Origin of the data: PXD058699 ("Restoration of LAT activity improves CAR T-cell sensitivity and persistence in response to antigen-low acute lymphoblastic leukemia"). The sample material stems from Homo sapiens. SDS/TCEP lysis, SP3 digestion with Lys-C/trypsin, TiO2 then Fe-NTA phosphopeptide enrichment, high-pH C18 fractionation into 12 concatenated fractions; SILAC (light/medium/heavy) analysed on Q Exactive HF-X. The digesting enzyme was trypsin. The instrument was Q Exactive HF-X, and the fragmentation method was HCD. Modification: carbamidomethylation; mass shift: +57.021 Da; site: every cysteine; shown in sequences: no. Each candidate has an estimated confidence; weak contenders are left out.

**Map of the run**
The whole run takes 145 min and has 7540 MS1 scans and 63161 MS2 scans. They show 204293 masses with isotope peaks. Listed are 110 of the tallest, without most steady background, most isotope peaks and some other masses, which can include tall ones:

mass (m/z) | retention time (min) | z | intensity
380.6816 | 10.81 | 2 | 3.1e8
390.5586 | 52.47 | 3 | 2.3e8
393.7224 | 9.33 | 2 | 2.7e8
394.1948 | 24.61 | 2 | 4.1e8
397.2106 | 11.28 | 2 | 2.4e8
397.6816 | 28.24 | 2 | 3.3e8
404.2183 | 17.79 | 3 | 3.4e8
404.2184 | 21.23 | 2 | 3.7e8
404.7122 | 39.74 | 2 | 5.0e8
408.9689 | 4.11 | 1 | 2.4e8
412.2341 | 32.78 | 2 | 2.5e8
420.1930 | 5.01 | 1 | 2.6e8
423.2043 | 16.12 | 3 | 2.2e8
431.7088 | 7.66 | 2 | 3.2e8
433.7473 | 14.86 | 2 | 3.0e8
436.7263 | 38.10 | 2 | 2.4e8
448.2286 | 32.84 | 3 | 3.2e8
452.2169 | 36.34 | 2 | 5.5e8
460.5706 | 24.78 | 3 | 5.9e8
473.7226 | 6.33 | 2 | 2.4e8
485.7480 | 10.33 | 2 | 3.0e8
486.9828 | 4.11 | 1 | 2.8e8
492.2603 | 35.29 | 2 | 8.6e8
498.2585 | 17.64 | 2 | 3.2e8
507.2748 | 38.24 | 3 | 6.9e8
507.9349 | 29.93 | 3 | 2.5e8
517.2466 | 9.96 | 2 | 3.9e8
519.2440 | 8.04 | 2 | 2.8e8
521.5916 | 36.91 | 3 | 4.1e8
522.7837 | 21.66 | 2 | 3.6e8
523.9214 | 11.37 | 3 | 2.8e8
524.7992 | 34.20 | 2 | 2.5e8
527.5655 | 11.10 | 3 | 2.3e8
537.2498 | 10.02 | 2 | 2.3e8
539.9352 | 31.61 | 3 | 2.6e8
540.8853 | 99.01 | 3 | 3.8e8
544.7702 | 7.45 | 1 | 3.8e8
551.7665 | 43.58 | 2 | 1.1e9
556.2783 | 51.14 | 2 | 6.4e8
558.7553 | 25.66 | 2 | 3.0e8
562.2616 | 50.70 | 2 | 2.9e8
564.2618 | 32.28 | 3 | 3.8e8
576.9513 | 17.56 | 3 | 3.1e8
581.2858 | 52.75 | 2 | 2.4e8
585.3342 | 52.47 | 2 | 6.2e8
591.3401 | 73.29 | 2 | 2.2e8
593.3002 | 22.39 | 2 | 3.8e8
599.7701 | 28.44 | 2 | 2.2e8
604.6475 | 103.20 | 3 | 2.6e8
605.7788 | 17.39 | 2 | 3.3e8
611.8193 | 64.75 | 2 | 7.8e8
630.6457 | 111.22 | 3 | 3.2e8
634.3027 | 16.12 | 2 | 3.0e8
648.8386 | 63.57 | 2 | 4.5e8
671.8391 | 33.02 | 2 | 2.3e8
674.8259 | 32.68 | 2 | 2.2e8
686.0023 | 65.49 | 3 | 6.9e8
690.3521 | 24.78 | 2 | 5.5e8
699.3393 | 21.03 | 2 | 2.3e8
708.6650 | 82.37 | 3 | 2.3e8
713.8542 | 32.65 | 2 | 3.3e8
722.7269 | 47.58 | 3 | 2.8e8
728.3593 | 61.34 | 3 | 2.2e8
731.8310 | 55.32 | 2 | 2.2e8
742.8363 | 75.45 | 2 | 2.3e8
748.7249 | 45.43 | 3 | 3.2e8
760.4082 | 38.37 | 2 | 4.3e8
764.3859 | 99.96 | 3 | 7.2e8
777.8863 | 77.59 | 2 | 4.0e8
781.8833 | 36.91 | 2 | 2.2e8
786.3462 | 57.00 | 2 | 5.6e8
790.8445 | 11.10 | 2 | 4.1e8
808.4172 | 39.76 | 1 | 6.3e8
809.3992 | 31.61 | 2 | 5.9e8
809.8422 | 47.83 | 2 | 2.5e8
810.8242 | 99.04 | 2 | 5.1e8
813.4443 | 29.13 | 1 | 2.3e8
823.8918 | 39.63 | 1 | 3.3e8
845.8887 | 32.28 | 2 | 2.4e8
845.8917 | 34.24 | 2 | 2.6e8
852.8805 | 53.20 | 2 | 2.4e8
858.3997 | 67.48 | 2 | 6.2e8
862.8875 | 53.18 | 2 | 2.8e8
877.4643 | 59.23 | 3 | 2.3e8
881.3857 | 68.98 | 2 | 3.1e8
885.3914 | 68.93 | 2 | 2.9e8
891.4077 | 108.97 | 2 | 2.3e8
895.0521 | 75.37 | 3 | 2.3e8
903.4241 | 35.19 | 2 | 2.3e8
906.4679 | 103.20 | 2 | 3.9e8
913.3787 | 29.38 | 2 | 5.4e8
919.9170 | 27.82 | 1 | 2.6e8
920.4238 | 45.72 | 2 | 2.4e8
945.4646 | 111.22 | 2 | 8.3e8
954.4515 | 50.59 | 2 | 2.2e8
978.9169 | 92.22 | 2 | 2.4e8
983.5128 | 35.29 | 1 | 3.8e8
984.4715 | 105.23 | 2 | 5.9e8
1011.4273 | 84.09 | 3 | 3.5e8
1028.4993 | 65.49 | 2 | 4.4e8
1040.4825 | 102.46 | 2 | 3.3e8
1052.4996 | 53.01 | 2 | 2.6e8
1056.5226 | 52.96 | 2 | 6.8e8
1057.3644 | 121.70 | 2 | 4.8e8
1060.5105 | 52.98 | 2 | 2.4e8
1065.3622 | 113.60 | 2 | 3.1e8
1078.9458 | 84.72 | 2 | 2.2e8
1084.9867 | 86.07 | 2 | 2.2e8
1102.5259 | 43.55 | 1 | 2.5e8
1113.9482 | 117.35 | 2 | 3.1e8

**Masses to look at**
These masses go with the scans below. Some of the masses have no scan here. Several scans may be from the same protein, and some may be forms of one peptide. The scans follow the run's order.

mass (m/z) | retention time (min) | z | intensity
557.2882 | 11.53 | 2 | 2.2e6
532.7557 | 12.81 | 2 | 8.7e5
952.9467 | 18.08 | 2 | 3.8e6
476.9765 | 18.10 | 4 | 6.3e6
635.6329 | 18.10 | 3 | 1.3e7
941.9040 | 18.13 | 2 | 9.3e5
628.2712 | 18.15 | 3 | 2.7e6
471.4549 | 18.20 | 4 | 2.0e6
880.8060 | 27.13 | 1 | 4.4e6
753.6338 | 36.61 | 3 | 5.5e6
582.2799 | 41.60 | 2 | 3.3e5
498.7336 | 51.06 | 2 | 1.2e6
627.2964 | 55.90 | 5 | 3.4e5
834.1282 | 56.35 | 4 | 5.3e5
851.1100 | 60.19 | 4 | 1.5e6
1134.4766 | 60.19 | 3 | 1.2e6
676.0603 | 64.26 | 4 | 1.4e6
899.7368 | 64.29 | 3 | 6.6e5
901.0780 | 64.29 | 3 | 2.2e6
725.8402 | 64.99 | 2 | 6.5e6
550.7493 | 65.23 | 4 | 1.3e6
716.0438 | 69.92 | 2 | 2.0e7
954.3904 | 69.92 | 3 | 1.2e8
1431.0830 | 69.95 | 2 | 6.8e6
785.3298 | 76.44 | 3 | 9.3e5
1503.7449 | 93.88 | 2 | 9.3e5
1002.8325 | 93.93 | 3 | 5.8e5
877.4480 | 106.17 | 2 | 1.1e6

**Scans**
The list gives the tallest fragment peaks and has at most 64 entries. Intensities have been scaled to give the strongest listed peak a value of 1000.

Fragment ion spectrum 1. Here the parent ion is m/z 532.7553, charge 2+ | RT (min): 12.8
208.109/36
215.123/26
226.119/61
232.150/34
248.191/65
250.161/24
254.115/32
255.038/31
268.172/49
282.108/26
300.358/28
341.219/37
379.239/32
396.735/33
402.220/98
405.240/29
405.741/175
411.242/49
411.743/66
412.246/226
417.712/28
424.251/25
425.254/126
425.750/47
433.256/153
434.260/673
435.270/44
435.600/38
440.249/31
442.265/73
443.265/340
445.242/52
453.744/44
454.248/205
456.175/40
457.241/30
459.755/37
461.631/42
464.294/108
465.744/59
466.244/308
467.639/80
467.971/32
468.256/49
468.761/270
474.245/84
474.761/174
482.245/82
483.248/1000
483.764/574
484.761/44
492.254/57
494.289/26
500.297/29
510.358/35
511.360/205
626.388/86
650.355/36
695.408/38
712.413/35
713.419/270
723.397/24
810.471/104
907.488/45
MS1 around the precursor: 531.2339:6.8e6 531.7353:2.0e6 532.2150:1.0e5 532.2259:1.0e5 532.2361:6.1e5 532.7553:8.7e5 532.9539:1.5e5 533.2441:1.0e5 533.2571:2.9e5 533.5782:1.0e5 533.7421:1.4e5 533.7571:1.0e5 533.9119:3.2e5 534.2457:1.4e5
Top hit: SS(ph)PSDTR(+6)PK(+4)
Reliability: 0.90
Alternative assignments: S(ph)SPSDTR(+6)PK(+4) [0.05]
Source protein: PHD finger protein 6 (PHF6, Q8IWS0)
Interpreted peaks under the best match:
m/z 248.191: y2
m/z 511.360: y4
m/z 626.388: y5
m/z 713.419: y6
m/z 810.471: y7
m/z 405.741: y7++
m/z 255.038: b2
m/z 695.408: y6-H2O
m/z 396.735: y7-H2O++
m/z 440.249: y8-H3PO4++
m/z 254.115: b3-H3PO4
m/z 456.175: b5-H3PO4
m/z 483.764: p-H3PO4++

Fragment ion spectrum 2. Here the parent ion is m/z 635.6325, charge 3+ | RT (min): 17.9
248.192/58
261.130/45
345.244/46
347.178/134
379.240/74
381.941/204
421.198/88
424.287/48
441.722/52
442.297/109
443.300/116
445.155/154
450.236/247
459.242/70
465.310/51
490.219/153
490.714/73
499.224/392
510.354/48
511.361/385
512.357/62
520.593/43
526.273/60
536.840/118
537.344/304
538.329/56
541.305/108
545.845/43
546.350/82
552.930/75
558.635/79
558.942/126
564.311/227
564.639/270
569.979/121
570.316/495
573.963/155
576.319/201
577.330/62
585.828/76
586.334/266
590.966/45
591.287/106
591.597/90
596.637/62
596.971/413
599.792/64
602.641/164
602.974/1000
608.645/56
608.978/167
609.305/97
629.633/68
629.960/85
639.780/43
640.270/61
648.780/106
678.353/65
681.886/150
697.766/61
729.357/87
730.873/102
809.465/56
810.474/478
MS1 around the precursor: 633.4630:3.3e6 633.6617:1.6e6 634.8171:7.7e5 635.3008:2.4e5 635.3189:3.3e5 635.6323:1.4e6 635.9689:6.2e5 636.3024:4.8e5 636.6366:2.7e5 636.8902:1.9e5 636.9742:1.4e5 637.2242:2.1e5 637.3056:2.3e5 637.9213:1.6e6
Relative to scan 1, this peptide measures about 840.38 Da heavier. Recurring here: scan 1's y2, y4 and y7.
Top hit: DR(+6)S(ph)PHR(+6)SS(ph)PSDTR(+6)PK(+4)
Reliability: 0.50
Alternative assignments: something unlisted [0.50]
Source protein: PHD finger protein 6 (PHF6, Q8IWS0), if the peptide is right
Interpreted peaks:
m/z 248.192: y2
m/z 511.361: y4
m/z 810.474: y7
m/z 730.873: y12++
m/z 445.155: b3
m/z 421.198: b6++
m/z 697.766: b11++
m/z 681.886: y12-H3PO4++
m/z 261.130: b2-NH3
m/z 347.178: b3-H3PO4
m/z 499.224: b8-H3PO4++
m/z 648.780: b11-H3PO4++
m/z 602.974: p-H3PO4+++
m/z 629.633: p-H2O+++
m/z 629.960: p-NH3+++

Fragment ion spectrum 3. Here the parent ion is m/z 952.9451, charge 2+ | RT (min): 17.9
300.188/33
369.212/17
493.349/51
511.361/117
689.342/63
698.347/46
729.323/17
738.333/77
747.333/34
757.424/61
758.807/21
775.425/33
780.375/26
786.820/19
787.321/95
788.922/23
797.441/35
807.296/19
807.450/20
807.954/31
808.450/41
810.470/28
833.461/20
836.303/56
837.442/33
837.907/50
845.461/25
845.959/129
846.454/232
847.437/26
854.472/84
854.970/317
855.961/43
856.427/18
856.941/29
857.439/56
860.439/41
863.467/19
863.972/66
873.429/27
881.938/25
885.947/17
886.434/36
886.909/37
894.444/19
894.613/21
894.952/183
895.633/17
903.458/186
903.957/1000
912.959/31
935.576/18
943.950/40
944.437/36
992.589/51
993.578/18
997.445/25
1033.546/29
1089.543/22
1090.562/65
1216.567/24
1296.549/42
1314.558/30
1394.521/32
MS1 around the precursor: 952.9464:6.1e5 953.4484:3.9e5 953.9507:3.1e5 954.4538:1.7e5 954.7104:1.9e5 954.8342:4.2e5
Top hit: DR(+6)S(ph)PHR(+6)SS(ph)PSDTR(+6)PK(+4)
Reliability: 0.55
Alternative assignments: DR(+6)S(ph)PHR(+6)S(ph)SPSDTR(+6)PK(+4) [0.10]; DR(+6)SPHR(+6)S(ph)S(ph)PSDTR(+6)PK(+4) [0.10]; something unlisted [0.25]
Source protein: PHD finger protein 6 (PHF6, Q8IWS0), if the peptide is right
Interpreted peaks under the best match:
m/z 511.361: y4
m/z 810.470: y7
m/z 1394.521: b11
m/z 493.349: y4-H2O
m/z 846.454: y14-H3PO4++
m/z 886.434: y14-H2O++
m/z 886.909: y14-NH3++
m/z 997.445: b8-H3PO4
m/z 1296.549: b11-H3PO4
m/z 780.375: b13-H3PO4++
m/z 903.957: p-H3PO4++
m/z 943.950: p-H2O++
m/z 944.437: p-NH3++
m/z 300.188: internal HR(+6)

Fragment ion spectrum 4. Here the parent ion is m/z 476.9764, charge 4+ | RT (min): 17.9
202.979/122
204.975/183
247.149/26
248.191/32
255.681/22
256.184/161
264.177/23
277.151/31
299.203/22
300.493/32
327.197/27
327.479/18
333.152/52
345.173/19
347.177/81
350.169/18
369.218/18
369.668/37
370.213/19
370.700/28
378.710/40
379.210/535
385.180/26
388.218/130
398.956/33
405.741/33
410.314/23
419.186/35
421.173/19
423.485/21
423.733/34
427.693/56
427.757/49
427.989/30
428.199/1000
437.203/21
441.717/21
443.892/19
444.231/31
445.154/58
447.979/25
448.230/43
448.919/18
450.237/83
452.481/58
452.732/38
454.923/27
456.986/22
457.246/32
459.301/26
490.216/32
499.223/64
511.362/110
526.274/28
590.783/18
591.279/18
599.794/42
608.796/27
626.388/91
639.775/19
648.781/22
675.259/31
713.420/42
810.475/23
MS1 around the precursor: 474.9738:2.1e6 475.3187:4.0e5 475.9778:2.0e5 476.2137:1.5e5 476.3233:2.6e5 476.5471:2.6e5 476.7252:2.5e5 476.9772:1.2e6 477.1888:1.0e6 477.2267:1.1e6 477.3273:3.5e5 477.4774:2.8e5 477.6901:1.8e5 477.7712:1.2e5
Compared with scan 1, the neutral mass is about 840.38 Da heavier. The peaks in common include that scan's y2, y4, y5, y6, y7 and y7++.
Top hit: DR(+6)S(ph)PHR(+6)SS(ph)PSDTR(+6)PK(+4)
Reliability: 0.75
Alternative assignments: DR(+6)S(ph)PHR(+6)S(ph)SPSDTR(+6)PK(+4) [0.25]
Source protein: PHD finger protein 6 (PHF6, Q8IWS0)
Interpreted peaks under the best match:
m/z 248.191: y2
m/z 410.314: y3
m/z 511.362: y4
m/z 256.184: y4++
m/z 626.388: y5
m/z 713.420: y6
m/z 810.475: y7
m/z 405.741: y7++
m/z 445.154: b3
m/z 347.177: b3-H3PO4
m/z 444.231: b4-H3PO4
m/z 499.223: b8-H3PO4++
m/z 648.781: b11-H3PO4++
m/z 452.481: p-H3PO4++++
m/z 452.732: p-H3PO4++++ isotope

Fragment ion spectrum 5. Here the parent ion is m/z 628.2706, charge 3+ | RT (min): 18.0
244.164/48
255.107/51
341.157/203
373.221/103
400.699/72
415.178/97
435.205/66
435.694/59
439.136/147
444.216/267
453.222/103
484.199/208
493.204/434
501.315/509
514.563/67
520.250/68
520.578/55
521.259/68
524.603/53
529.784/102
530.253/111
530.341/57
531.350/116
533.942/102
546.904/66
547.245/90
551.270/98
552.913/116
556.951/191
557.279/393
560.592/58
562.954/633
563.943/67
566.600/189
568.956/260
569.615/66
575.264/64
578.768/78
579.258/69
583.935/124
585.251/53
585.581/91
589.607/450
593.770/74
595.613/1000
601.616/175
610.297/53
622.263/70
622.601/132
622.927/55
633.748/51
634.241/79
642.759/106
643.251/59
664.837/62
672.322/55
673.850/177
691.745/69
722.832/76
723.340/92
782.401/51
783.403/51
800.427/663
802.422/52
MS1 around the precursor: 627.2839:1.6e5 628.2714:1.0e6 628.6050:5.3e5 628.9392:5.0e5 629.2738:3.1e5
Top hit: DRS(ph)PHRSS(ph)PSDTRPK
Reliability: 0.90
Alternative assignments: DRS(ph)PHRS(ph)SPSDTRPK [0.10]
Source protein: PHD finger protein 6 (PHF6, Q8IWS0)
Interpreted peaks under the best match:
m/z 244.164: y2
m/z 501.315: y4
m/z 800.427: y7
m/z 722.832: y12++
m/z 439.136: b3
m/z 415.178: b6++
m/z 634.241: b10++
m/z 691.745: b11++
m/z 782.401: y7-H2O
m/z 783.403: y7-NH3
m/z 673.850: y12-H3PO4++
m/z 255.107: b2-NH3
m/z 341.157: b3-H3PO4
m/z 575.264: b5-H3PO4
m/z 493.204: b8-H3PO4++
m/z 585.251: b10-H3PO4++
m/z 642.759: b11-H3PO4++
m/z 595.613: p-H3PO4+++
m/z 622.263: p-H2O+++
m/z 622.601: p-NH3+++

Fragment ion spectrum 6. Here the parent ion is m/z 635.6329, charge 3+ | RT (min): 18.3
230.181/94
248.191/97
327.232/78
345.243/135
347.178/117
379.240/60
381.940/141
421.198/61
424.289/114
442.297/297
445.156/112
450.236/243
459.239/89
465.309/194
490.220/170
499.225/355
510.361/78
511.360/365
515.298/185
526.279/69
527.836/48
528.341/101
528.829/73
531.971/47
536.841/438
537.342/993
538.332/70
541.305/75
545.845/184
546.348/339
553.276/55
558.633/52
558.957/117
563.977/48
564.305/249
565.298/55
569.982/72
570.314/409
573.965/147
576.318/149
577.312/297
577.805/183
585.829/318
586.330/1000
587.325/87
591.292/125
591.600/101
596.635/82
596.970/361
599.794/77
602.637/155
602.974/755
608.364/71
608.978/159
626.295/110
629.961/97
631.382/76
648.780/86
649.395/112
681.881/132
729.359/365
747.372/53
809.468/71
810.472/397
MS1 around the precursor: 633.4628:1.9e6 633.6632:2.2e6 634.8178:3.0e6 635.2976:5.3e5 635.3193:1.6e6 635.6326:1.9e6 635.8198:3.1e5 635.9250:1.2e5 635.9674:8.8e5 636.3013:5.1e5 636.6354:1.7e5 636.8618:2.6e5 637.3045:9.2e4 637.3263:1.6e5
Compared with scan 1, this peptide measures about 840.38 Da heavier. Shared peaks include scan 1's y2, y4 and y7.
Top hit: DR(+6)S(ph)PHR(+6)SS(ph)PSDTR(+6)PK(+4)
Reliability: 0.65
Alternative assignments: DR(+6)S(ph)PHR(+6)S(ph)SPSDTR(+6)PK(+4) [0.05]; something unlisted [0.30]
Source protein: PHD finger protein 6 (PHF6, Q8IWS0), if the peptide is right
Interpreted peaks under the best match:
m/z 248.191: y2
m/z 511.360: y4
m/z 810.472: y7
m/z 445.156: b3
m/z 421.198: b6++
m/z 230.181: y2-H2O
m/z 681.881: y12-H3PO4++
m/z 347.178: b3-H3PO4
m/z 499.225: b8-H3PO4++
m/z 648.780: b11-H3PO4++
m/z 602.974: p-H3PO4+++
m/z 629.961: p-NH3+++

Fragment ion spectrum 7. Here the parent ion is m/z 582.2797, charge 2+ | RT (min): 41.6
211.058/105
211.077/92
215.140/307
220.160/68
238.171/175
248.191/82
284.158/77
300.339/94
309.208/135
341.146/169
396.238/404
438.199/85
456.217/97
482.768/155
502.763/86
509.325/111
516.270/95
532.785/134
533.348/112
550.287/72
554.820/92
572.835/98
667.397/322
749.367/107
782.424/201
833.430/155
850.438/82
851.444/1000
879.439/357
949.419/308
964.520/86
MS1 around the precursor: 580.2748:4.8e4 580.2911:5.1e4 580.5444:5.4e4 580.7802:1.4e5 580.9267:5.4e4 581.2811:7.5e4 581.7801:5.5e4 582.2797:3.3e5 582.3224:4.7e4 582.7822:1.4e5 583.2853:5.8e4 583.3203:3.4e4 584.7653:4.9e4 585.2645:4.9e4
Top hit: TIS(ph)DGTISASK(+4)
Reliability: 0.99
Alternative assignments: nothing close
Source protein: Formin-binding protein 1-like (FNBP1L, Q5T0N5)
Interpreted peaks:
m/z 238.171: y2
m/z 309.208: y3
m/z 396.238: y4
m/z 509.325: y5
m/z 667.397: y7
m/z 782.424: y8
m/z 949.419: y9
m/z 215.140: b2
m/z 220.160: y2-H2O
m/z 851.444: y9-H3PO4
m/z 964.520: y10-H3PO4
m/z 482.768: y10-H3PO4++
m/z 284.158: b3-H3PO4

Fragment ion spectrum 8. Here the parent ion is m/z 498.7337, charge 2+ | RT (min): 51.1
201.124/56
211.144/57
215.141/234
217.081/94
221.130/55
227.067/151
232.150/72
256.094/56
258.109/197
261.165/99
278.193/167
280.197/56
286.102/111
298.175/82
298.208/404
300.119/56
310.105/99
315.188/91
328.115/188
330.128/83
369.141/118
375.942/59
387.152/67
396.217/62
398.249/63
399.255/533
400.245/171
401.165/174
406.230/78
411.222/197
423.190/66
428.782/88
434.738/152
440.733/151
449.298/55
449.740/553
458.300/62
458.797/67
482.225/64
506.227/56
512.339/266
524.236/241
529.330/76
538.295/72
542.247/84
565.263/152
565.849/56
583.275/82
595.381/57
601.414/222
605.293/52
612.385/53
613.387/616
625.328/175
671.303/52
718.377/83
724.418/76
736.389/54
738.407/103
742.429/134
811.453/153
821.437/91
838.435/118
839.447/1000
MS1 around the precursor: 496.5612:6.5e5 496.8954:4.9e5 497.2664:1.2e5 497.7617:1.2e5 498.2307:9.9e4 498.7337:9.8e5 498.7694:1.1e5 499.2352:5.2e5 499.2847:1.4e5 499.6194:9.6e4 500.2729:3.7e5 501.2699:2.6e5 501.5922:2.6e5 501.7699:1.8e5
Top hit: SS(ph)ETLTFK(+4)
Reliability: 0.85
Alternative assignments: S(ph)SETLTFK(+4) [0.15]
Source protein: DNA methyltransferase 1-associated protein 1 (DMAP1, Q9NPF5)
Interpreted peaks under the best match:
m/z 298.208: y2
m/z 399.255: y3
m/z 512.339: y4
m/z 613.387: y5
m/z 742.429: y6
m/z 280.197: y2-H2O
m/z 595.381: y5-H2O
m/z 724.418: y6-H2O
m/z 811.453: y7-H3PO4
m/z 406.230: y7-H3PO4++
m/z 286.102: b3-H3PO4
m/z 387.152: b4-H3PO4

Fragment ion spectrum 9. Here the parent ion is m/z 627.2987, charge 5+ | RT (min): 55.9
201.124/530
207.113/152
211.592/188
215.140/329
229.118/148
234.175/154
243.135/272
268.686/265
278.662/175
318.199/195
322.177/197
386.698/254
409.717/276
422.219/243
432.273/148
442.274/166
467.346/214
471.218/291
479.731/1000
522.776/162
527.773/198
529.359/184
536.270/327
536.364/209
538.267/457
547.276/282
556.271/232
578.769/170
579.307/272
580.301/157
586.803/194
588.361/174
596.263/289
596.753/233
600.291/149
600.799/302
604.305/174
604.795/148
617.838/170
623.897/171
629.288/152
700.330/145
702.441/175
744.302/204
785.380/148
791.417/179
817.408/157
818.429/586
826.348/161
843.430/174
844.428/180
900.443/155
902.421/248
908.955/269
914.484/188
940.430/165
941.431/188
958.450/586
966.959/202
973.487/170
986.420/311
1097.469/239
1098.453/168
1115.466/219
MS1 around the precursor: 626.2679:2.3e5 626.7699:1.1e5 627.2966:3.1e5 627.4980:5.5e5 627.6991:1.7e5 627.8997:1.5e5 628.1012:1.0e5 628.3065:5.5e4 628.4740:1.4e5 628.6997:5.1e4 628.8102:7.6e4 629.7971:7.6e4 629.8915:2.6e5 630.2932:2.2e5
Top hit: K(+4)TAHNSEADLEESFNEHELEPSS(ph)PK(+4)SK(+4)
Reliability: 0.95
Alternative assignments: nothing close
Source protein: PHD finger protein 6 (PHF6, Q8IWS0)
Interpreted peaks:
m/z 467.346: y4
m/z 818.429: y7
m/z 409.717: y7++
m/z 785.380: y13++
m/z 902.421: y15++
m/z 966.959: y16++
m/z 234.175: b2
m/z 442.274: b4
m/z 278.662: b5++
m/z 322.177: b6++
m/z 386.698: b7++
m/z 843.430: b8
m/z 422.219: b8++
m/z 958.450: b9
m/z 479.731: b9++
m/z 536.270: b10++
m/z 600.799: b11++
m/z 536.364: y5-H3PO4
m/z 268.686: y5-H3PO4++
m/z 940.430: b9-H2O
m/z 941.431: b9-NH3
m/z 471.218: b9-NH3++
m/z 700.330: b13-NH3++
m/z 623.897: p-NH3^5
m/z 201.124: internal DL-CO
m/z 215.140: internal LE-CO
m/z 229.118: internal DL
m/z 243.135: internal LE
m/z 844.428: b8 isotope

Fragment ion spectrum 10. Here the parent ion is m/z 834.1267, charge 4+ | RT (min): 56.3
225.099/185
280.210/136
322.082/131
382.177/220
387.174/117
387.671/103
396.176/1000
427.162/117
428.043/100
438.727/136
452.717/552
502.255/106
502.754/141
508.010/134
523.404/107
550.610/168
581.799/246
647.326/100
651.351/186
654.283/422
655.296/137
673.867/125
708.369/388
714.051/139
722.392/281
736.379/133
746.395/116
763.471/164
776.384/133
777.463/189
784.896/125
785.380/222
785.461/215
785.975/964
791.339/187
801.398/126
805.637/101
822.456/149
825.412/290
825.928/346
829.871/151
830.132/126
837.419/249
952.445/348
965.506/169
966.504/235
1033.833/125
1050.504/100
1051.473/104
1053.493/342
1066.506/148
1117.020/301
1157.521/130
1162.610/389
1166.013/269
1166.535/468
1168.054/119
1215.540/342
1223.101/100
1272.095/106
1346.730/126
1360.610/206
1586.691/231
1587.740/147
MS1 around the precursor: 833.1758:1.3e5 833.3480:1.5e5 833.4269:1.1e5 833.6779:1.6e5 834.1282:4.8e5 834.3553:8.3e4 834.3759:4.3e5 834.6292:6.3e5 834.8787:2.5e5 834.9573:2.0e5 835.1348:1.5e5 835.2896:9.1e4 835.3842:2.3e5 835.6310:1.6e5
Top hit: HSSDINHLVTQGR(+6)ES(ph)PEGSYTDDANQEVR(+6)
Reliability: 0.95
Alternative assignments: HSSDINHLVT(ph)QGR(+6)ESPEGSYTDDANQEVR(+6) [0.05]
Source protein: Formin-binding protein 1-like (FNBP1L, Q5T0N5)
Interpreted peaks under the best match:
m/z 280.210: y2
m/z 651.351: y5
m/z 722.392: y6
m/z 837.419: y7
m/z 952.445: y8
m/z 1053.493: y9
m/z 1360.610: y12
m/z 1586.691: y14
m/z 1166.013: y20++
m/z 1215.540: y21++
m/z 1272.095: y22++
m/z 225.099: b2
m/z 427.162: b4
m/z 654.283: b6
m/z 791.339: b7
m/z 396.176: b7++
m/z 452.717: b8++
m/z 502.255: b9++
m/z 1066.506: y19-H3PO4++
m/z 1117.020: y20-H3PO4++
m/z 1166.535: y21-H3PO4++
m/z 1223.101: y22-H3PO4++
m/z 387.174: b7-H2O++
m/z 825.412: b15-H3PO4++
m/z 829.871: p-NH3++++

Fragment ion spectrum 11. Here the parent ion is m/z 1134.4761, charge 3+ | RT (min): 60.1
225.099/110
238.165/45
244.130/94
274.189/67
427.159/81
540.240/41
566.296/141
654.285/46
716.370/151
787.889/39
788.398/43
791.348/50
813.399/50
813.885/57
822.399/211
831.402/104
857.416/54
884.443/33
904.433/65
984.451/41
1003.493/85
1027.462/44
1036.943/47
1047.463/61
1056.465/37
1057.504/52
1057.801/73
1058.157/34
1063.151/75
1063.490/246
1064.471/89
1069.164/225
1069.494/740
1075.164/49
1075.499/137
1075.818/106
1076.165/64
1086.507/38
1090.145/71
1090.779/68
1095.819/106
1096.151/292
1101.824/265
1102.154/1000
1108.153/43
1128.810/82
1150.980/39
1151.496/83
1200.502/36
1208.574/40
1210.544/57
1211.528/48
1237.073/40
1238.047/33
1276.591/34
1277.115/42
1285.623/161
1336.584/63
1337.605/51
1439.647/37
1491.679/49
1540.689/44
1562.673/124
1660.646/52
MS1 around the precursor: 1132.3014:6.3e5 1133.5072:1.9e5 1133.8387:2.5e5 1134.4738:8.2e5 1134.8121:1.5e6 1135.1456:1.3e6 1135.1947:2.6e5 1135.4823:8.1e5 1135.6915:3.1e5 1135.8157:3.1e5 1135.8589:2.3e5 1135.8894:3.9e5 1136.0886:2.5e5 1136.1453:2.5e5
Against scan 10, the neutral mass is about 67.93 Da heavier. The peaks in common include that scan's b2, b4, b6 and b7.
Top hit: HSSDINHLVTQGRES(ph)PEGS(ph)YTDDANQEVR
Reliability: 0.95
Alternative assignments: nothing close
Source protein: Formin-binding protein 1-like (FNBP1L, Q5T0N5)
Interpreted peaks:
m/z 274.189: y2
m/z 716.370: y6
m/z 831.402: y7
m/z 1047.463: y9
m/z 1210.544: y10
m/z 1660.646: y14
m/z 225.099: b2
m/z 427.159: b4
m/z 540.240: b5
m/z 654.285: b6
m/z 791.348: b7
m/z 904.433: b8
m/z 1003.493: b9
m/z 787.889: b14++
m/z 984.451: b17++
m/z 813.399: y7-H2O
m/z 1336.584: y12-H3PO4
m/z 1562.673: y14-H3PO4
m/z 1150.980: y20-H3PO4++
m/z 1200.502: y21-H3PO4++
m/z 822.399: b15-H3PO4++
m/z 1101.824: p-H3PO4+++
m/z 1128.810: p-NH3+++
m/z 788.398: b14++ isotope
m/z 1102.154: p-H3PO4+++ isotope

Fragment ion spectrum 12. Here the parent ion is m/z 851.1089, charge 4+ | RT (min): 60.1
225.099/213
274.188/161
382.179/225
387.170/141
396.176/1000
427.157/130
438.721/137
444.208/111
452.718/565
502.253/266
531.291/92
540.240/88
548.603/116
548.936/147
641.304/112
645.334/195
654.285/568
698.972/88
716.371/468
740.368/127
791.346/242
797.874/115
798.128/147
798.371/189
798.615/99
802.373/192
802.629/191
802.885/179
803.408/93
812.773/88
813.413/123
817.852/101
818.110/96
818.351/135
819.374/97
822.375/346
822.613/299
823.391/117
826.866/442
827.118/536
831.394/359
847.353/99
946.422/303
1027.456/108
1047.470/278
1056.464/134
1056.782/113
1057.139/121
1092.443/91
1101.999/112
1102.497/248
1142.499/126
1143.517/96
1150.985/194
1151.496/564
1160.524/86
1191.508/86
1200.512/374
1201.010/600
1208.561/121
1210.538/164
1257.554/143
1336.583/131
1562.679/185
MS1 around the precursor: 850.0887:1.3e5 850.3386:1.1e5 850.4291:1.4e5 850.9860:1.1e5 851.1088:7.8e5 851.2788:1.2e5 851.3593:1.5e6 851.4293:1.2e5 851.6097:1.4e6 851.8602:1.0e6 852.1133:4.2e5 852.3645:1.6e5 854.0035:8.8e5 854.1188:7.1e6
Same neutral mass as scan 11, at another charge and at about the same time. Recurring here: that scan's b5, b6, b7, y2, y6, y7, y9 and y10.
Top hit: HSSDINHLVTQGRES(ph)PEGS(ph)YTDDANQEVR
Reliability: 0.85
Alternative assignments: HSSDINHLVT(ph)QGRESPEGS(ph)YTDDANQEVR [0.10]
Source protein: Formin-binding protein 1-like (FNBP1L, Q5T0N5)
Interpreted peaks under the best match:
m/z 274.188: y2
m/z 531.291: y4
m/z 645.334: y5
m/z 716.371: y6
m/z 831.394: y7
m/z 946.422: y8
m/z 1047.470: y9
m/z 1210.538: y10
m/z 225.099: b2
m/z 427.157: b4
m/z 540.240: b5
m/z 654.285: b6
m/z 791.346: b7
m/z 396.176: b7++
m/z 452.718: b8++
m/z 502.253: b9++
m/z 1336.583: y12-H3PO4
m/z 1562.679: y14-H3PO4
m/z 1150.985: y20-H3PO4++
m/z 1200.512: y21-H3PO4++
m/z 387.170: b7-H2O++
m/z 444.208: b8-NH3++
m/z 1201.010: y21-H3PO4++ isotope

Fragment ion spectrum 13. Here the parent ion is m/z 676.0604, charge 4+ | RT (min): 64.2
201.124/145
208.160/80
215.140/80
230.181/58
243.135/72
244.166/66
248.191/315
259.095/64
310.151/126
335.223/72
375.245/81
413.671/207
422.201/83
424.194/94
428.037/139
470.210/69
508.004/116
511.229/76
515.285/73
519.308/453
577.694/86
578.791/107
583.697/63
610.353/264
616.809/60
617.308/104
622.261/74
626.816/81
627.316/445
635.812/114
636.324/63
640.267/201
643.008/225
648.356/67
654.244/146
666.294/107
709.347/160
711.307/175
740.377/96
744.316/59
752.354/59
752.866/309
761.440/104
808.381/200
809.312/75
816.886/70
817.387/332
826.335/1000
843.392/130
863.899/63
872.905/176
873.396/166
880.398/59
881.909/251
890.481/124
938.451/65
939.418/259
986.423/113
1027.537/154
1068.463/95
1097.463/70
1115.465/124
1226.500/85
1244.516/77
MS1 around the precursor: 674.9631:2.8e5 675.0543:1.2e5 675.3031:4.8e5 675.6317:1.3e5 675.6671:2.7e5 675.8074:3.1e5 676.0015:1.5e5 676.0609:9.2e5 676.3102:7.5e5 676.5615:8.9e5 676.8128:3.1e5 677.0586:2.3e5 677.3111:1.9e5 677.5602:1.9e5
Top hit: TAHNSEADLEESFNEHELEPSSPK(+4)
Reliability: 0.99
Alternative assignments: nothing close
Source protein: PHD finger protein 6 (PHF6, Q8IWS0)
Interpreted peaks:
m/z 248.191: y2
m/z 335.223: y3
m/z 519.308: y5
m/z 648.356: y6
m/z 761.440: y7
m/z 890.481: y8
m/z 1027.537: y9
m/z 578.791: y10++
m/z 635.812: y11++
m/z 709.347: y12++
m/z 752.866: y13++
m/z 817.387: y14++
m/z 881.909: y15++
m/z 938.451: y16++
m/z 310.151: b3
m/z 424.194: b4
m/z 511.229: b5
m/z 640.267: b6
m/z 711.307: b7
m/z 826.335: b8
m/z 413.671: b8++
m/z 939.418: b9
m/z 470.210: b9++
m/z 1068.463: b10
m/z 230.181: y2-H2O
m/z 626.816: y11-H2O++
m/z 808.381: y14-H2O++
m/z 872.905: y15-H2O++
m/z 873.396: y15-NH3++
m/z 622.261: b6-H2O
m/z 809.312: b8-NH3
m/z 215.140: internal LE-CO
m/z 243.135: internal LE
m/z 259.095: internal EE

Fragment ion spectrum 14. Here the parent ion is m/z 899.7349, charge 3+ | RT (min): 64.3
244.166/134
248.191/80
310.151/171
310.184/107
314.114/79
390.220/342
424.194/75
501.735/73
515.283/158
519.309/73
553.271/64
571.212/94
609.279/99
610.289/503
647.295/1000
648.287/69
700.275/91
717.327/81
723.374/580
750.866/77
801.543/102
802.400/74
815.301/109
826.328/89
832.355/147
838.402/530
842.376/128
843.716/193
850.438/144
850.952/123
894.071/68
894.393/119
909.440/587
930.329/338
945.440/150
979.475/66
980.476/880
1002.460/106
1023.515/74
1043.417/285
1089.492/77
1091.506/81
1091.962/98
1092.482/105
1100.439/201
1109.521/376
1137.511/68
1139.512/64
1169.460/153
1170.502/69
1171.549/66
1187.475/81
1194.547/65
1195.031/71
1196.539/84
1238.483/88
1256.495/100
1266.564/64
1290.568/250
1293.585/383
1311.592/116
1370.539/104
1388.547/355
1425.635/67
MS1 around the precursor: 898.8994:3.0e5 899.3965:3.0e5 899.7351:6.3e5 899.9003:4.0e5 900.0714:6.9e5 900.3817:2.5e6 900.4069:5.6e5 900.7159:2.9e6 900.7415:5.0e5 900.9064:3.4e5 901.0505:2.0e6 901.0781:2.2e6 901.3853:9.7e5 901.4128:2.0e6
Compared with scan 13, this peptide measures about 4.03 Da lighter. Recurring here: scan 13's b3, b4 and b8. Shifted by that mass: scan 13's y2 to 244.166, y5 to 515.283, y9 to 1023.515.
Top hit: TAHNSEADLEESFNEHELEPSSPK
Reliability: 0.90
Alternative assignments: nothing close
Source protein: PHD finger protein 6 (PHF6, Q8IWS0)
Interpreted peaks:
m/z 244.166: y2
m/z 515.283: y5
m/z 1023.515: y9
m/z 1137.511: y20++
m/z 1194.547: y21++
m/z 842.376: y22+++
m/z 310.151: b3
m/z 424.194: b4
m/z 826.328: b8
m/z 1091.962: b19++
m/z 894.071: p-NH3+++

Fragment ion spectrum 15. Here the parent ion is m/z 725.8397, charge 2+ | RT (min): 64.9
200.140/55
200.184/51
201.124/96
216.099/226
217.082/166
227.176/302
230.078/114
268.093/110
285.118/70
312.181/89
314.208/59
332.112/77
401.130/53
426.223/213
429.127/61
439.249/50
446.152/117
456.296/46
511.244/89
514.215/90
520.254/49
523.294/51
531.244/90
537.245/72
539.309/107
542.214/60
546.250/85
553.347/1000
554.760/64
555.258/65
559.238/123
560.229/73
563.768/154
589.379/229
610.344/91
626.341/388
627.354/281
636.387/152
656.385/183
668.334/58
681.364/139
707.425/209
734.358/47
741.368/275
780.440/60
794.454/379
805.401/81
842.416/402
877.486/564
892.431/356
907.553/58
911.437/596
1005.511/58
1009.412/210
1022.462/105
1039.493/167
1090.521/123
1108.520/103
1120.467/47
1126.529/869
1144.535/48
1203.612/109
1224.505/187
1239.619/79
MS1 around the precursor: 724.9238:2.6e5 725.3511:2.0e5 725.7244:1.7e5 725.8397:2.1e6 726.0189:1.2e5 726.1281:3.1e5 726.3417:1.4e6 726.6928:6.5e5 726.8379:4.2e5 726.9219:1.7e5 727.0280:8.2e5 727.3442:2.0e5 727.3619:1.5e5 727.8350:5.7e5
Top hit: SEDNLSAT(ph)PPALR
Reliability: 0.90
Alternative assignments: nothing close
Source protein: GTPase IMAP family member 5 (GIMAP5, Q96F15)
Interpreted peaks:
m/z 456.296: y4
m/z 553.347: y5
m/z 734.358: y6
m/z 805.401: y7
m/z 892.431: y8
m/z 1005.511: y9
m/z 217.082: b2
m/z 332.112: b3
m/z 446.152: b4
m/z 559.238: b5
m/z 636.387: y6-H3PO4
m/z 707.425: y7-H3PO4
m/z 794.454: y8-H3PO4
m/z 429.127: b4-NH3
m/z 542.214: b5-NH3
m/z 531.244: a5

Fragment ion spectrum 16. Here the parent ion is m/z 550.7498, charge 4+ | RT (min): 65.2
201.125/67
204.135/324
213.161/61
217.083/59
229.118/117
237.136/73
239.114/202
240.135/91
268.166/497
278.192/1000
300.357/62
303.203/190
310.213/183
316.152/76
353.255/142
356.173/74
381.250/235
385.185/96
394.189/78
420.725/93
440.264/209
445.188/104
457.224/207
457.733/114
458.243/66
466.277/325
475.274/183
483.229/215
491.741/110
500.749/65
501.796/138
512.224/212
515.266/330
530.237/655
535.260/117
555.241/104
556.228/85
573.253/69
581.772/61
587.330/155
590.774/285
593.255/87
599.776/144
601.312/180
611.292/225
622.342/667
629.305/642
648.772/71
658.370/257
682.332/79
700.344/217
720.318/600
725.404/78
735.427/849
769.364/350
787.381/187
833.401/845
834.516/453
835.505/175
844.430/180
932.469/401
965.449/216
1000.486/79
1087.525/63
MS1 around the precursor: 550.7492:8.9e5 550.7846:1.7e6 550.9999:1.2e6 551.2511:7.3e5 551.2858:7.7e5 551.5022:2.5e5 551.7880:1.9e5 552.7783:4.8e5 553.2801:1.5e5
Top hit: HTFSGVASVESSS(ph)GEAFHVGK
Reliability: 0.70
Alternative assignments: HTFSGVASVESS(ph)SGEAFHVGK [0.25]
Source protein: Alpha-2-HS-glycoprotein (AHSG, P12763, Bos taurus), a common contaminant
Interpreted peaks under the best match:
m/z 204.135: y2
m/z 303.203: y3
m/z 440.264: y4
m/z 587.330: y5
m/z 658.370: y6
m/z 844.430: y8
m/z 593.255: y11++
m/z 239.114: b2
m/z 530.237: b5
m/z 629.305: b6
m/z 700.344: b7
m/z 787.381: b8
m/z 394.189: b8++
m/z 1000.486: y10-H3PO4
m/z 500.749: y10-H3PO4++
m/z 1087.525: y11-H3PO4
m/z 648.772: y12-H2O++
m/z 512.224: b5-H2O
m/z 611.292: b6-H2O
m/z 682.332: b7-H2O
m/z 769.364: b8-H2O
m/z 385.185: b8-H2O++
m/z 601.312: a6
m/z 316.152: internal SVE
m/z 356.173: internal AFH

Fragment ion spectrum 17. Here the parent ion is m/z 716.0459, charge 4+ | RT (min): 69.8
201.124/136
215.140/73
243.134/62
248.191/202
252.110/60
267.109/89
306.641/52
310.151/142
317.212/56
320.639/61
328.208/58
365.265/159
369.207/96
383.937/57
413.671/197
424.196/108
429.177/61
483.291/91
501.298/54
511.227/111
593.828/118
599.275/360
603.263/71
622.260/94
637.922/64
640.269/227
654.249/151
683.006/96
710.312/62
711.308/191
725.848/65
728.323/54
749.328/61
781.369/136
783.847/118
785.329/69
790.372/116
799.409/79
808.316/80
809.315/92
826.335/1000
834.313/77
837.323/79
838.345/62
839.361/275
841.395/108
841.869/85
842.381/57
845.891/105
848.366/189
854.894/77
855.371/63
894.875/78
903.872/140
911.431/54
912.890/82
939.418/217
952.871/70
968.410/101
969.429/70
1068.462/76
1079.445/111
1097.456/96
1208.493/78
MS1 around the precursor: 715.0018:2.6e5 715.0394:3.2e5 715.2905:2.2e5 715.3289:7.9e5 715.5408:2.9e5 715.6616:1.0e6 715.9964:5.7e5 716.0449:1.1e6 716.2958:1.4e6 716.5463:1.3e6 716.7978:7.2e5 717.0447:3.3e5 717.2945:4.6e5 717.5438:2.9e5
Relative to scan 13, the neutral mass is about 159.94 Da heavier. Recurring here: that scan's b5, b6, b7, b8, b8++, b9, b10 and y2.
Top hit: TAHNSEADLEES(ph)FNEHELEPSS(ph)PK(+4)
Reliability: 0.95
Alternative assignments: nothing close
Source protein: PHD finger protein 6 (PHF6, Q8IWS0)
Interpreted peaks:
m/z 248.191: y2
m/z 599.275: y5
m/z 728.323: y6
m/z 841.395: y7
m/z 749.328: y12++
m/z 310.151: b3
m/z 424.196: b4
m/z 511.227: b5
m/z 640.269: b6
m/z 320.639: b6++
m/z 711.308: b7
m/z 826.335: b8
m/z 413.671: b8++
m/z 939.418: b9
m/z 1068.462: b10
m/z 317.212: y3-H3PO4
m/z 501.298: y5-H3PO4
m/z 710.312: y6-H2O
m/z 783.847: y13-H3PO4++
m/z 848.366: y14-H3PO4++
m/z 912.890: y15-H3PO4++
m/z 952.871: y15-H2O++
m/z 969.429: y16-H3PO4++
m/z 622.260: b6-H2O
m/z 809.315: b8-NH3
m/z 215.140: internal LE-CO
m/z 243.134: internal LE
m/z 252.110: internal HN
m/z 267.109: internal EH

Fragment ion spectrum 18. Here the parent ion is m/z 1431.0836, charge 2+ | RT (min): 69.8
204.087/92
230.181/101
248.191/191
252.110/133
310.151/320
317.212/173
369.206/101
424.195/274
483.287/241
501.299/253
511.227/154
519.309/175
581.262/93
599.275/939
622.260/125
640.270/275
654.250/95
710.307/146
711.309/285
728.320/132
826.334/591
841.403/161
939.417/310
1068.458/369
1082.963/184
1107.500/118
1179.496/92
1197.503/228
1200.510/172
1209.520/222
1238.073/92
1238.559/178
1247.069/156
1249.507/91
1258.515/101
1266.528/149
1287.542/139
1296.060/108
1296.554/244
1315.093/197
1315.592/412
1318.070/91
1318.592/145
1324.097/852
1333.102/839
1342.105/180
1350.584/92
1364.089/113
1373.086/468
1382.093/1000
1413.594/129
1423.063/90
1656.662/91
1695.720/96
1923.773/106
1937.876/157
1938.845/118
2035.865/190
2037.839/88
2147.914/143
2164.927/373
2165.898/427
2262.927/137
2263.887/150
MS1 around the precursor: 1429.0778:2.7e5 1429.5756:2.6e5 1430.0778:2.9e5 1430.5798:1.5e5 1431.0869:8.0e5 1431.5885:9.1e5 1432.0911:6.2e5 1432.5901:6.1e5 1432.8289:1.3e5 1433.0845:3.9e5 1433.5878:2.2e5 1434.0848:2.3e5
Same neutral mass as scan 17, in a different charge state and at about the same time. The peaks in common include scan 17's b7, b8, b9, b10, y2, y5, y6 and y7.
Top hit: TAHNSEADLEES(ph)FNEHELEPSS(ph)PK(+4)
Reliability: 0.95
Alternative assignments: nothing close
Source protein: PHD finger protein 6 (PHF6, Q8IWS0)
Interpreted peaks:
m/z 248.191: y2
m/z 599.275: y5
m/z 728.320: y6
m/z 841.403: y7
m/z 1107.500: y9
m/z 1350.584: y11
m/z 310.151: b3
m/z 424.195: b4
m/z 511.227: b5
m/z 640.270: b6
m/z 711.309: b7
m/z 826.334: b8
m/z 939.417: b9
m/z 1068.458: b10
m/z 1197.503: b11
m/z 230.181: y2-H2O
m/z 317.212: y3-H3PO4
m/z 501.299: y5-H3PO4
m/z 581.262: y5-H2O
m/z 710.307: y6-H2O
m/z 1695.720: y14-H3PO4
m/z 1296.060: y22-H3PO4++
m/z 622.260: b6-H2O
m/z 1179.496: b11-H2O
m/z 1266.528: b12-H3PO4
m/z 1413.594: b13-H3PO4
m/z 2035.865: b18-H3PO4
m/z 2164.927: b19-H3PO4
m/z 1082.963: b19-H3PO4++
m/z 1382.093: p-H3PO4++
m/z 252.110: internal HN
m/z 1296.554: y22-H3PO4++ isotope

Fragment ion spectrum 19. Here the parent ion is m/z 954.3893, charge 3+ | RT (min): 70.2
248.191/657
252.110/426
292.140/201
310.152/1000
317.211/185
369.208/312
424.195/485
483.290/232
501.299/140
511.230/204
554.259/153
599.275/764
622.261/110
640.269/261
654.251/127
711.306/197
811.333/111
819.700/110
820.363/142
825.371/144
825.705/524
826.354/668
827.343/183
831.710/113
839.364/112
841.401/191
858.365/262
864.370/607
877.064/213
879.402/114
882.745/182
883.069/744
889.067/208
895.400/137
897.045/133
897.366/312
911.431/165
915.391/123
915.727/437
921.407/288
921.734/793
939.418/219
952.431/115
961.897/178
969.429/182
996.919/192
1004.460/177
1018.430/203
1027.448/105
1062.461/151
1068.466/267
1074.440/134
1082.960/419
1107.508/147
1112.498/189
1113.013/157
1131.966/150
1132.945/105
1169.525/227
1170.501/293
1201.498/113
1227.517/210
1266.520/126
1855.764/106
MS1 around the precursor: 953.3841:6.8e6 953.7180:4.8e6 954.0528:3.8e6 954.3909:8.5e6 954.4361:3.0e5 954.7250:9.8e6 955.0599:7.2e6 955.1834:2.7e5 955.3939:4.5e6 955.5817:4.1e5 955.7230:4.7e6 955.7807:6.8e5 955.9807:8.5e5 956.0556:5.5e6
The same neutral mass as scan 18, in a different charge state and at about the same time. Recurring here: that scan's b6, b7, b9, b10, y2, y5, y7 and y9.
Top hit: TAHNSEADLEES(ph)FNEHELEPSS(ph)PK(+4)
Reliability: 0.98
Alternative assignments: nothing close
Source protein: PHD finger protein 6 (PHF6, Q8IWS0)
Interpreted peaks:
m/z 248.191: y2
m/z 599.275: y5
m/z 841.401: y7
m/z 1107.508: y9
m/z 554.259: y9++
m/z 310.152: b3
m/z 424.195: b4
m/z 511.230: b5
m/z 640.269: b6
m/z 711.306: b7
m/z 939.418: b9
m/z 1068.466: b10
m/z 317.211: y3-H3PO4
m/z 501.299: y5-H3PO4
m/z 952.431: y8-H2O
m/z 969.429: y16-H3PO4++
m/z 1062.461: y18-H3PO4++
m/z 1170.501: y20-H3PO4++
m/z 1227.517: y21-H3PO4++
m/z 292.140: b3-H2O
m/z 622.261: b6-H2O
m/z 921.407: b9-H2O
m/z 1266.520: b12-H3PO4
m/z 961.897: b17-H3PO4++
m/z 1082.960: b19-H3PO4++
m/z 921.734: p-H3PO4+++
m/z 252.110: internal HN

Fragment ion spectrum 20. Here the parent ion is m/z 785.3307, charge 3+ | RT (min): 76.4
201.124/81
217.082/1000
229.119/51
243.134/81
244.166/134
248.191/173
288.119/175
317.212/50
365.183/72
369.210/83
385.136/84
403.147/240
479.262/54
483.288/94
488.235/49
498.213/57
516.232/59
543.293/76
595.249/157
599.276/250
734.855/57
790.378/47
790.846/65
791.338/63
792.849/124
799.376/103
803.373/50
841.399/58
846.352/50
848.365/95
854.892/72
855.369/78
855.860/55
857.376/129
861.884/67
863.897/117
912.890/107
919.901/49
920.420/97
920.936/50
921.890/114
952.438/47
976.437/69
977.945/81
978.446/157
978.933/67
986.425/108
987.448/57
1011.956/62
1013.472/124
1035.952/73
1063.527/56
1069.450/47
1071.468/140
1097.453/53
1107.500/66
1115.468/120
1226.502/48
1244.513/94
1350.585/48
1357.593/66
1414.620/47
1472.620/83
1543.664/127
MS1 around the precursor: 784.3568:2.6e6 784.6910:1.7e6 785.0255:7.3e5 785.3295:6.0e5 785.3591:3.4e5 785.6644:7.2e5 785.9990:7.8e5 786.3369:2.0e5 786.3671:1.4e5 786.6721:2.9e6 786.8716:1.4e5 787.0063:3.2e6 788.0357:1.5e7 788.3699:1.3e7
Top hit: SEADLEESFNEHELEPSS(ph)PK
Reliability: 0.70
Alternative assignments: SEADLEESFNEHELEPS(ph)SPK [0.15]
Source protein: PHD finger protein 6 (PHF6, Q8IWS0)
Interpreted peaks under the best match:
m/z 244.166: y2
m/z 595.249: y5
m/z 790.846: y13++
m/z 1069.450: y18++
m/z 217.082: b2
m/z 288.119: b3
m/z 403.147: b4
m/z 516.232: b5
m/z 846.352: y14-H2O++
m/z 385.136: b4-H2O
m/z 919.901: b16-H2O++
m/z 488.235: a5

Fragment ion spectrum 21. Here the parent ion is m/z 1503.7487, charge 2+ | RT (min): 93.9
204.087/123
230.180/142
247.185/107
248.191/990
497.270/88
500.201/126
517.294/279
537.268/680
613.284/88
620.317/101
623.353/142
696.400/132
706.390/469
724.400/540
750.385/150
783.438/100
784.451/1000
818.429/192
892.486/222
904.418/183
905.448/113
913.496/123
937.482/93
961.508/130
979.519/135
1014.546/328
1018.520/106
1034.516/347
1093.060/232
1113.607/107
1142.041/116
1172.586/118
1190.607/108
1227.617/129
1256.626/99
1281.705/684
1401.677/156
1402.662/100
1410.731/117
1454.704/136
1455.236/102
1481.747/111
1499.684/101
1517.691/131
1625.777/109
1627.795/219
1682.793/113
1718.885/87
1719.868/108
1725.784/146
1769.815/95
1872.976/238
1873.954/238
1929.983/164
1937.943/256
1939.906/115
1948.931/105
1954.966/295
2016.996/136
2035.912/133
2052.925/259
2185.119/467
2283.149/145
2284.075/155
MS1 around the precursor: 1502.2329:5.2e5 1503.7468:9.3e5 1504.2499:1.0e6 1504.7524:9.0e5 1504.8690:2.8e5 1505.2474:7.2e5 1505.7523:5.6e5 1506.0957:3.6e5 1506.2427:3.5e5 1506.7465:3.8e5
Top hit: AGVLGGPATPASGPGPAS(ph)AEPAVTEPGLGPDPK(+4)
Reliability: 0.90
Alternative assignments: nothing close
Source protein: DNA methyltransferase 1-associated protein 1 (DMAP1, Q9NPF5)
Interpreted peaks:
m/z 248.191: y2
m/z 517.294: y5
m/z 784.451: y8
m/z 913.496: y9
m/z 1014.546: y10
m/z 1113.607: y11
m/z 1281.705: y13
m/z 1410.731: y14
m/z 1142.041: y24++
m/z 623.353: b8
m/z 724.400: b9
m/z 892.486: b11
m/z 979.519: b12
m/z 1190.607: b15
m/z 1725.784: b20
m/z 230.180: y2-H2O
m/z 1718.885: y18-H3PO4
m/z 1872.976: y20-H3PO4
m/z 1929.983: y21-H3PO4
m/z 2016.996: y22-H3PO4
m/z 2185.119: y24-H3PO4
m/z 1093.060: y24-H3PO4++
m/z 1227.617: y27-H3PO4++
m/z 706.390: b9-H2O
m/z 961.508: b12-H2O
m/z 1018.520: b13-H2O
m/z 1172.586: b15-H2O
m/z 1627.795: b20-H3PO4
m/z 696.400: a9
m/z 537.268: internal PGLGPD

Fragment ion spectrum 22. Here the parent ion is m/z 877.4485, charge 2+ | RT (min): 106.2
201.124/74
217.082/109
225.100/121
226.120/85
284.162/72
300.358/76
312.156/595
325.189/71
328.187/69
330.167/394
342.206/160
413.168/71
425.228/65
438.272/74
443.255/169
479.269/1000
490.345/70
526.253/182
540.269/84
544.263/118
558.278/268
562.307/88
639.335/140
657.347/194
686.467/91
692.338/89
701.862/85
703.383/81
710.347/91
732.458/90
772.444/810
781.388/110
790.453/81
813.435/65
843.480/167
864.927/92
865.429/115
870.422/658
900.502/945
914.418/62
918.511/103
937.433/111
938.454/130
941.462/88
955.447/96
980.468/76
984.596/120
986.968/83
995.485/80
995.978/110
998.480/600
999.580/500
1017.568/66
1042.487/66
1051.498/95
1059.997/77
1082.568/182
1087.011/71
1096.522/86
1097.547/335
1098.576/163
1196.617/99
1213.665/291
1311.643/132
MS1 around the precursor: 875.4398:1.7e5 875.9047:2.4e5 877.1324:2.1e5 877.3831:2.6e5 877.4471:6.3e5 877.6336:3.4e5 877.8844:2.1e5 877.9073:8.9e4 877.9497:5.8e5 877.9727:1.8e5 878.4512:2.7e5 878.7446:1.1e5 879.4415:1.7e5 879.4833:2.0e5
Top hit: DTIIDVVGAPLT(ph)PNSR(+6)
Reliability: 0.99
Alternative assignments: nothing close
Source protein: DNA methyltransferase 1-associated protein 1 (DMAP1, Q9NPF5)
Interpreted peaks:
m/z 479.269: y4
m/z 870.422: y7
m/z 941.462: y8
m/z 998.480: y9
m/z 1097.547: y10
m/z 1196.617: y11
m/z 1311.643: y12
m/z 217.082: b2
m/z 330.167: b3
m/z 443.255: b4
m/z 558.278: b5
m/z 657.347: b6
m/z 813.435: b8
m/z 562.307: y5-H3PO4
m/z 772.444: y7-H3PO4
m/z 843.480: y8-H3PO4
m/z 900.502: y9-H3PO4
m/z 980.468: y9-H2O
m/z 999.580: y10-H3PO4
m/z 1213.665: y12-H3PO4
m/z 312.156: b3-H2O
m/z 540.269: b5-H2O
m/z 639.335: b6-H2O
m/z 226.120: internal GAP
m/z 325.189: internal VGAP
m/z 328.187: internal IDV
m/z 342.206: internal IID

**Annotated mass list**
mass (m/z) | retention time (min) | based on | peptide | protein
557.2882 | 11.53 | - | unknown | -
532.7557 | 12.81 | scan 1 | SS(ph)PSDTR(+6)PK(+4) (site uncertain) | PHF6
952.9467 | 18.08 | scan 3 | DR(+6)S(ph)PHR(+6)SS(ph)PSDTR(+6)PK(+4) (uncertain) | PHF6, if the peptide is right
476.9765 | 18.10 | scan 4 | DR(+6)S(ph)PHR(+6)SS(ph)PSDTR(+6)PK(+4) (site uncertain) | PHF6
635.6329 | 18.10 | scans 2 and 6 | DR(+6)S(ph)PHR(+6)SS(ph)PSDTR(+6)PK(+4) (uncertain) | PHF6, if the peptide is right
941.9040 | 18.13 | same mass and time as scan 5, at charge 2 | DRS(ph)PHRSS(ph)PSDTRPK (site uncertain) | PHF6
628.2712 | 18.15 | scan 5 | DRS(ph)PHRSS(ph)PSDTRPK (site uncertain) | PHF6
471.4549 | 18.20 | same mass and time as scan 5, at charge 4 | DRS(ph)PHRSS(ph)PSDTRPK (site uncertain) | PHF6
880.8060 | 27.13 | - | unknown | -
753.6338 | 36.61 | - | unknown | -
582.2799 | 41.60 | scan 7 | TIS(ph)DGTISASK(+4) | FNBP1L
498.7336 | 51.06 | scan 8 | SS(ph)ETLTFK(+4) (site uncertain) | DMAP1
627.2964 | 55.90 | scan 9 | K(+4)TAHNSEADLEESFNEHELEPSS(ph)PK(+4)SK(+4) | PHF6
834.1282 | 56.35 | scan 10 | HSSDINHLVTQGR(+6)ES(ph)PEGSYTDDANQEVR(+6) (site uncertain) | FNBP1L
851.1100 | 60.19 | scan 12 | HSSDINHLVTQGRES(ph)PEGS(ph)YTDDANQEVR (site uncertain) | FNBP1L
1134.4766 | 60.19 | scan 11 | HSSDINHLVTQGRES(ph)PEGS(ph)YTDDANQEVR | FNBP1L
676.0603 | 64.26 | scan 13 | TAHNSEADLEESFNEHELEPSSPK(+4) | PHF6
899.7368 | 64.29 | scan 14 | TAHNSEADLEESFNEHELEPSSPK | PHF6
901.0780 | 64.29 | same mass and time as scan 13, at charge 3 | TAHNSEADLEESFNEHELEPSSPK(+4) | PHF6
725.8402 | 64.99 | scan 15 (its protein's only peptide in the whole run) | SEDNLSAT(ph)PPALR | GIMAP5 (rests on one peptide)
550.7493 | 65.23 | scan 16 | HTFSGVASVESSS(ph)GEAFHVGK (site uncertain) | AHSG of Bos taurus, a contaminant
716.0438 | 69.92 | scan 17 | TAHNSEADLEES(ph)FNEHELEPSS(ph)PK(+4) | PHF6
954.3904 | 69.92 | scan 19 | TAHNSEADLEES(ph)FNEHELEPSS(ph)PK(+4) | PHF6
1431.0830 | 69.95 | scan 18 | TAHNSEADLEES(ph)FNEHELEPSS(ph)PK(+4) | PHF6
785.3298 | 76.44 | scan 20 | SEADLEESFNEHELEPSS(ph)PK (site uncertain) | PHF6
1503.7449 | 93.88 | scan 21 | AGVLGGPATPASGPGPAS(ph)AEPAVTEPGLGPDPK(+4) | DMAP1
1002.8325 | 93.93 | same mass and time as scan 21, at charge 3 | AGVLGGPATPASGPGPAS(ph)AEPAVTEPGLGPDPK(+4) | DMAP1
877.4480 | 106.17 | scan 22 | DTIIDVVGAPLT(ph)PNSR(+6) | DMAP1

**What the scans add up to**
- Scans 1, 4, 5, 9, 13, 14, 17, 18, 19 and 20: 5 peptides of PHD finger protein 6 (PHF6, Q8IWS0). These scans cover residues 133-159 and 197-211 of its 365 residues. Scans 2, 3 and 6 may belong here too.
- Scans 7, 10, 11 and 12: 2 peptides of Formin-binding protein 1-like (FNBP1L, Q5T0N5). These scans cover residues 293-303 and 487-515 of its 605 residues.
- Scans 8, 21 and 22: 3 peptides of DNA methyltransferase 1-associated protein 1 (DMAP1, Q9NPF5). These scans cover residues 41-48 and 401-449 of its 467 residues.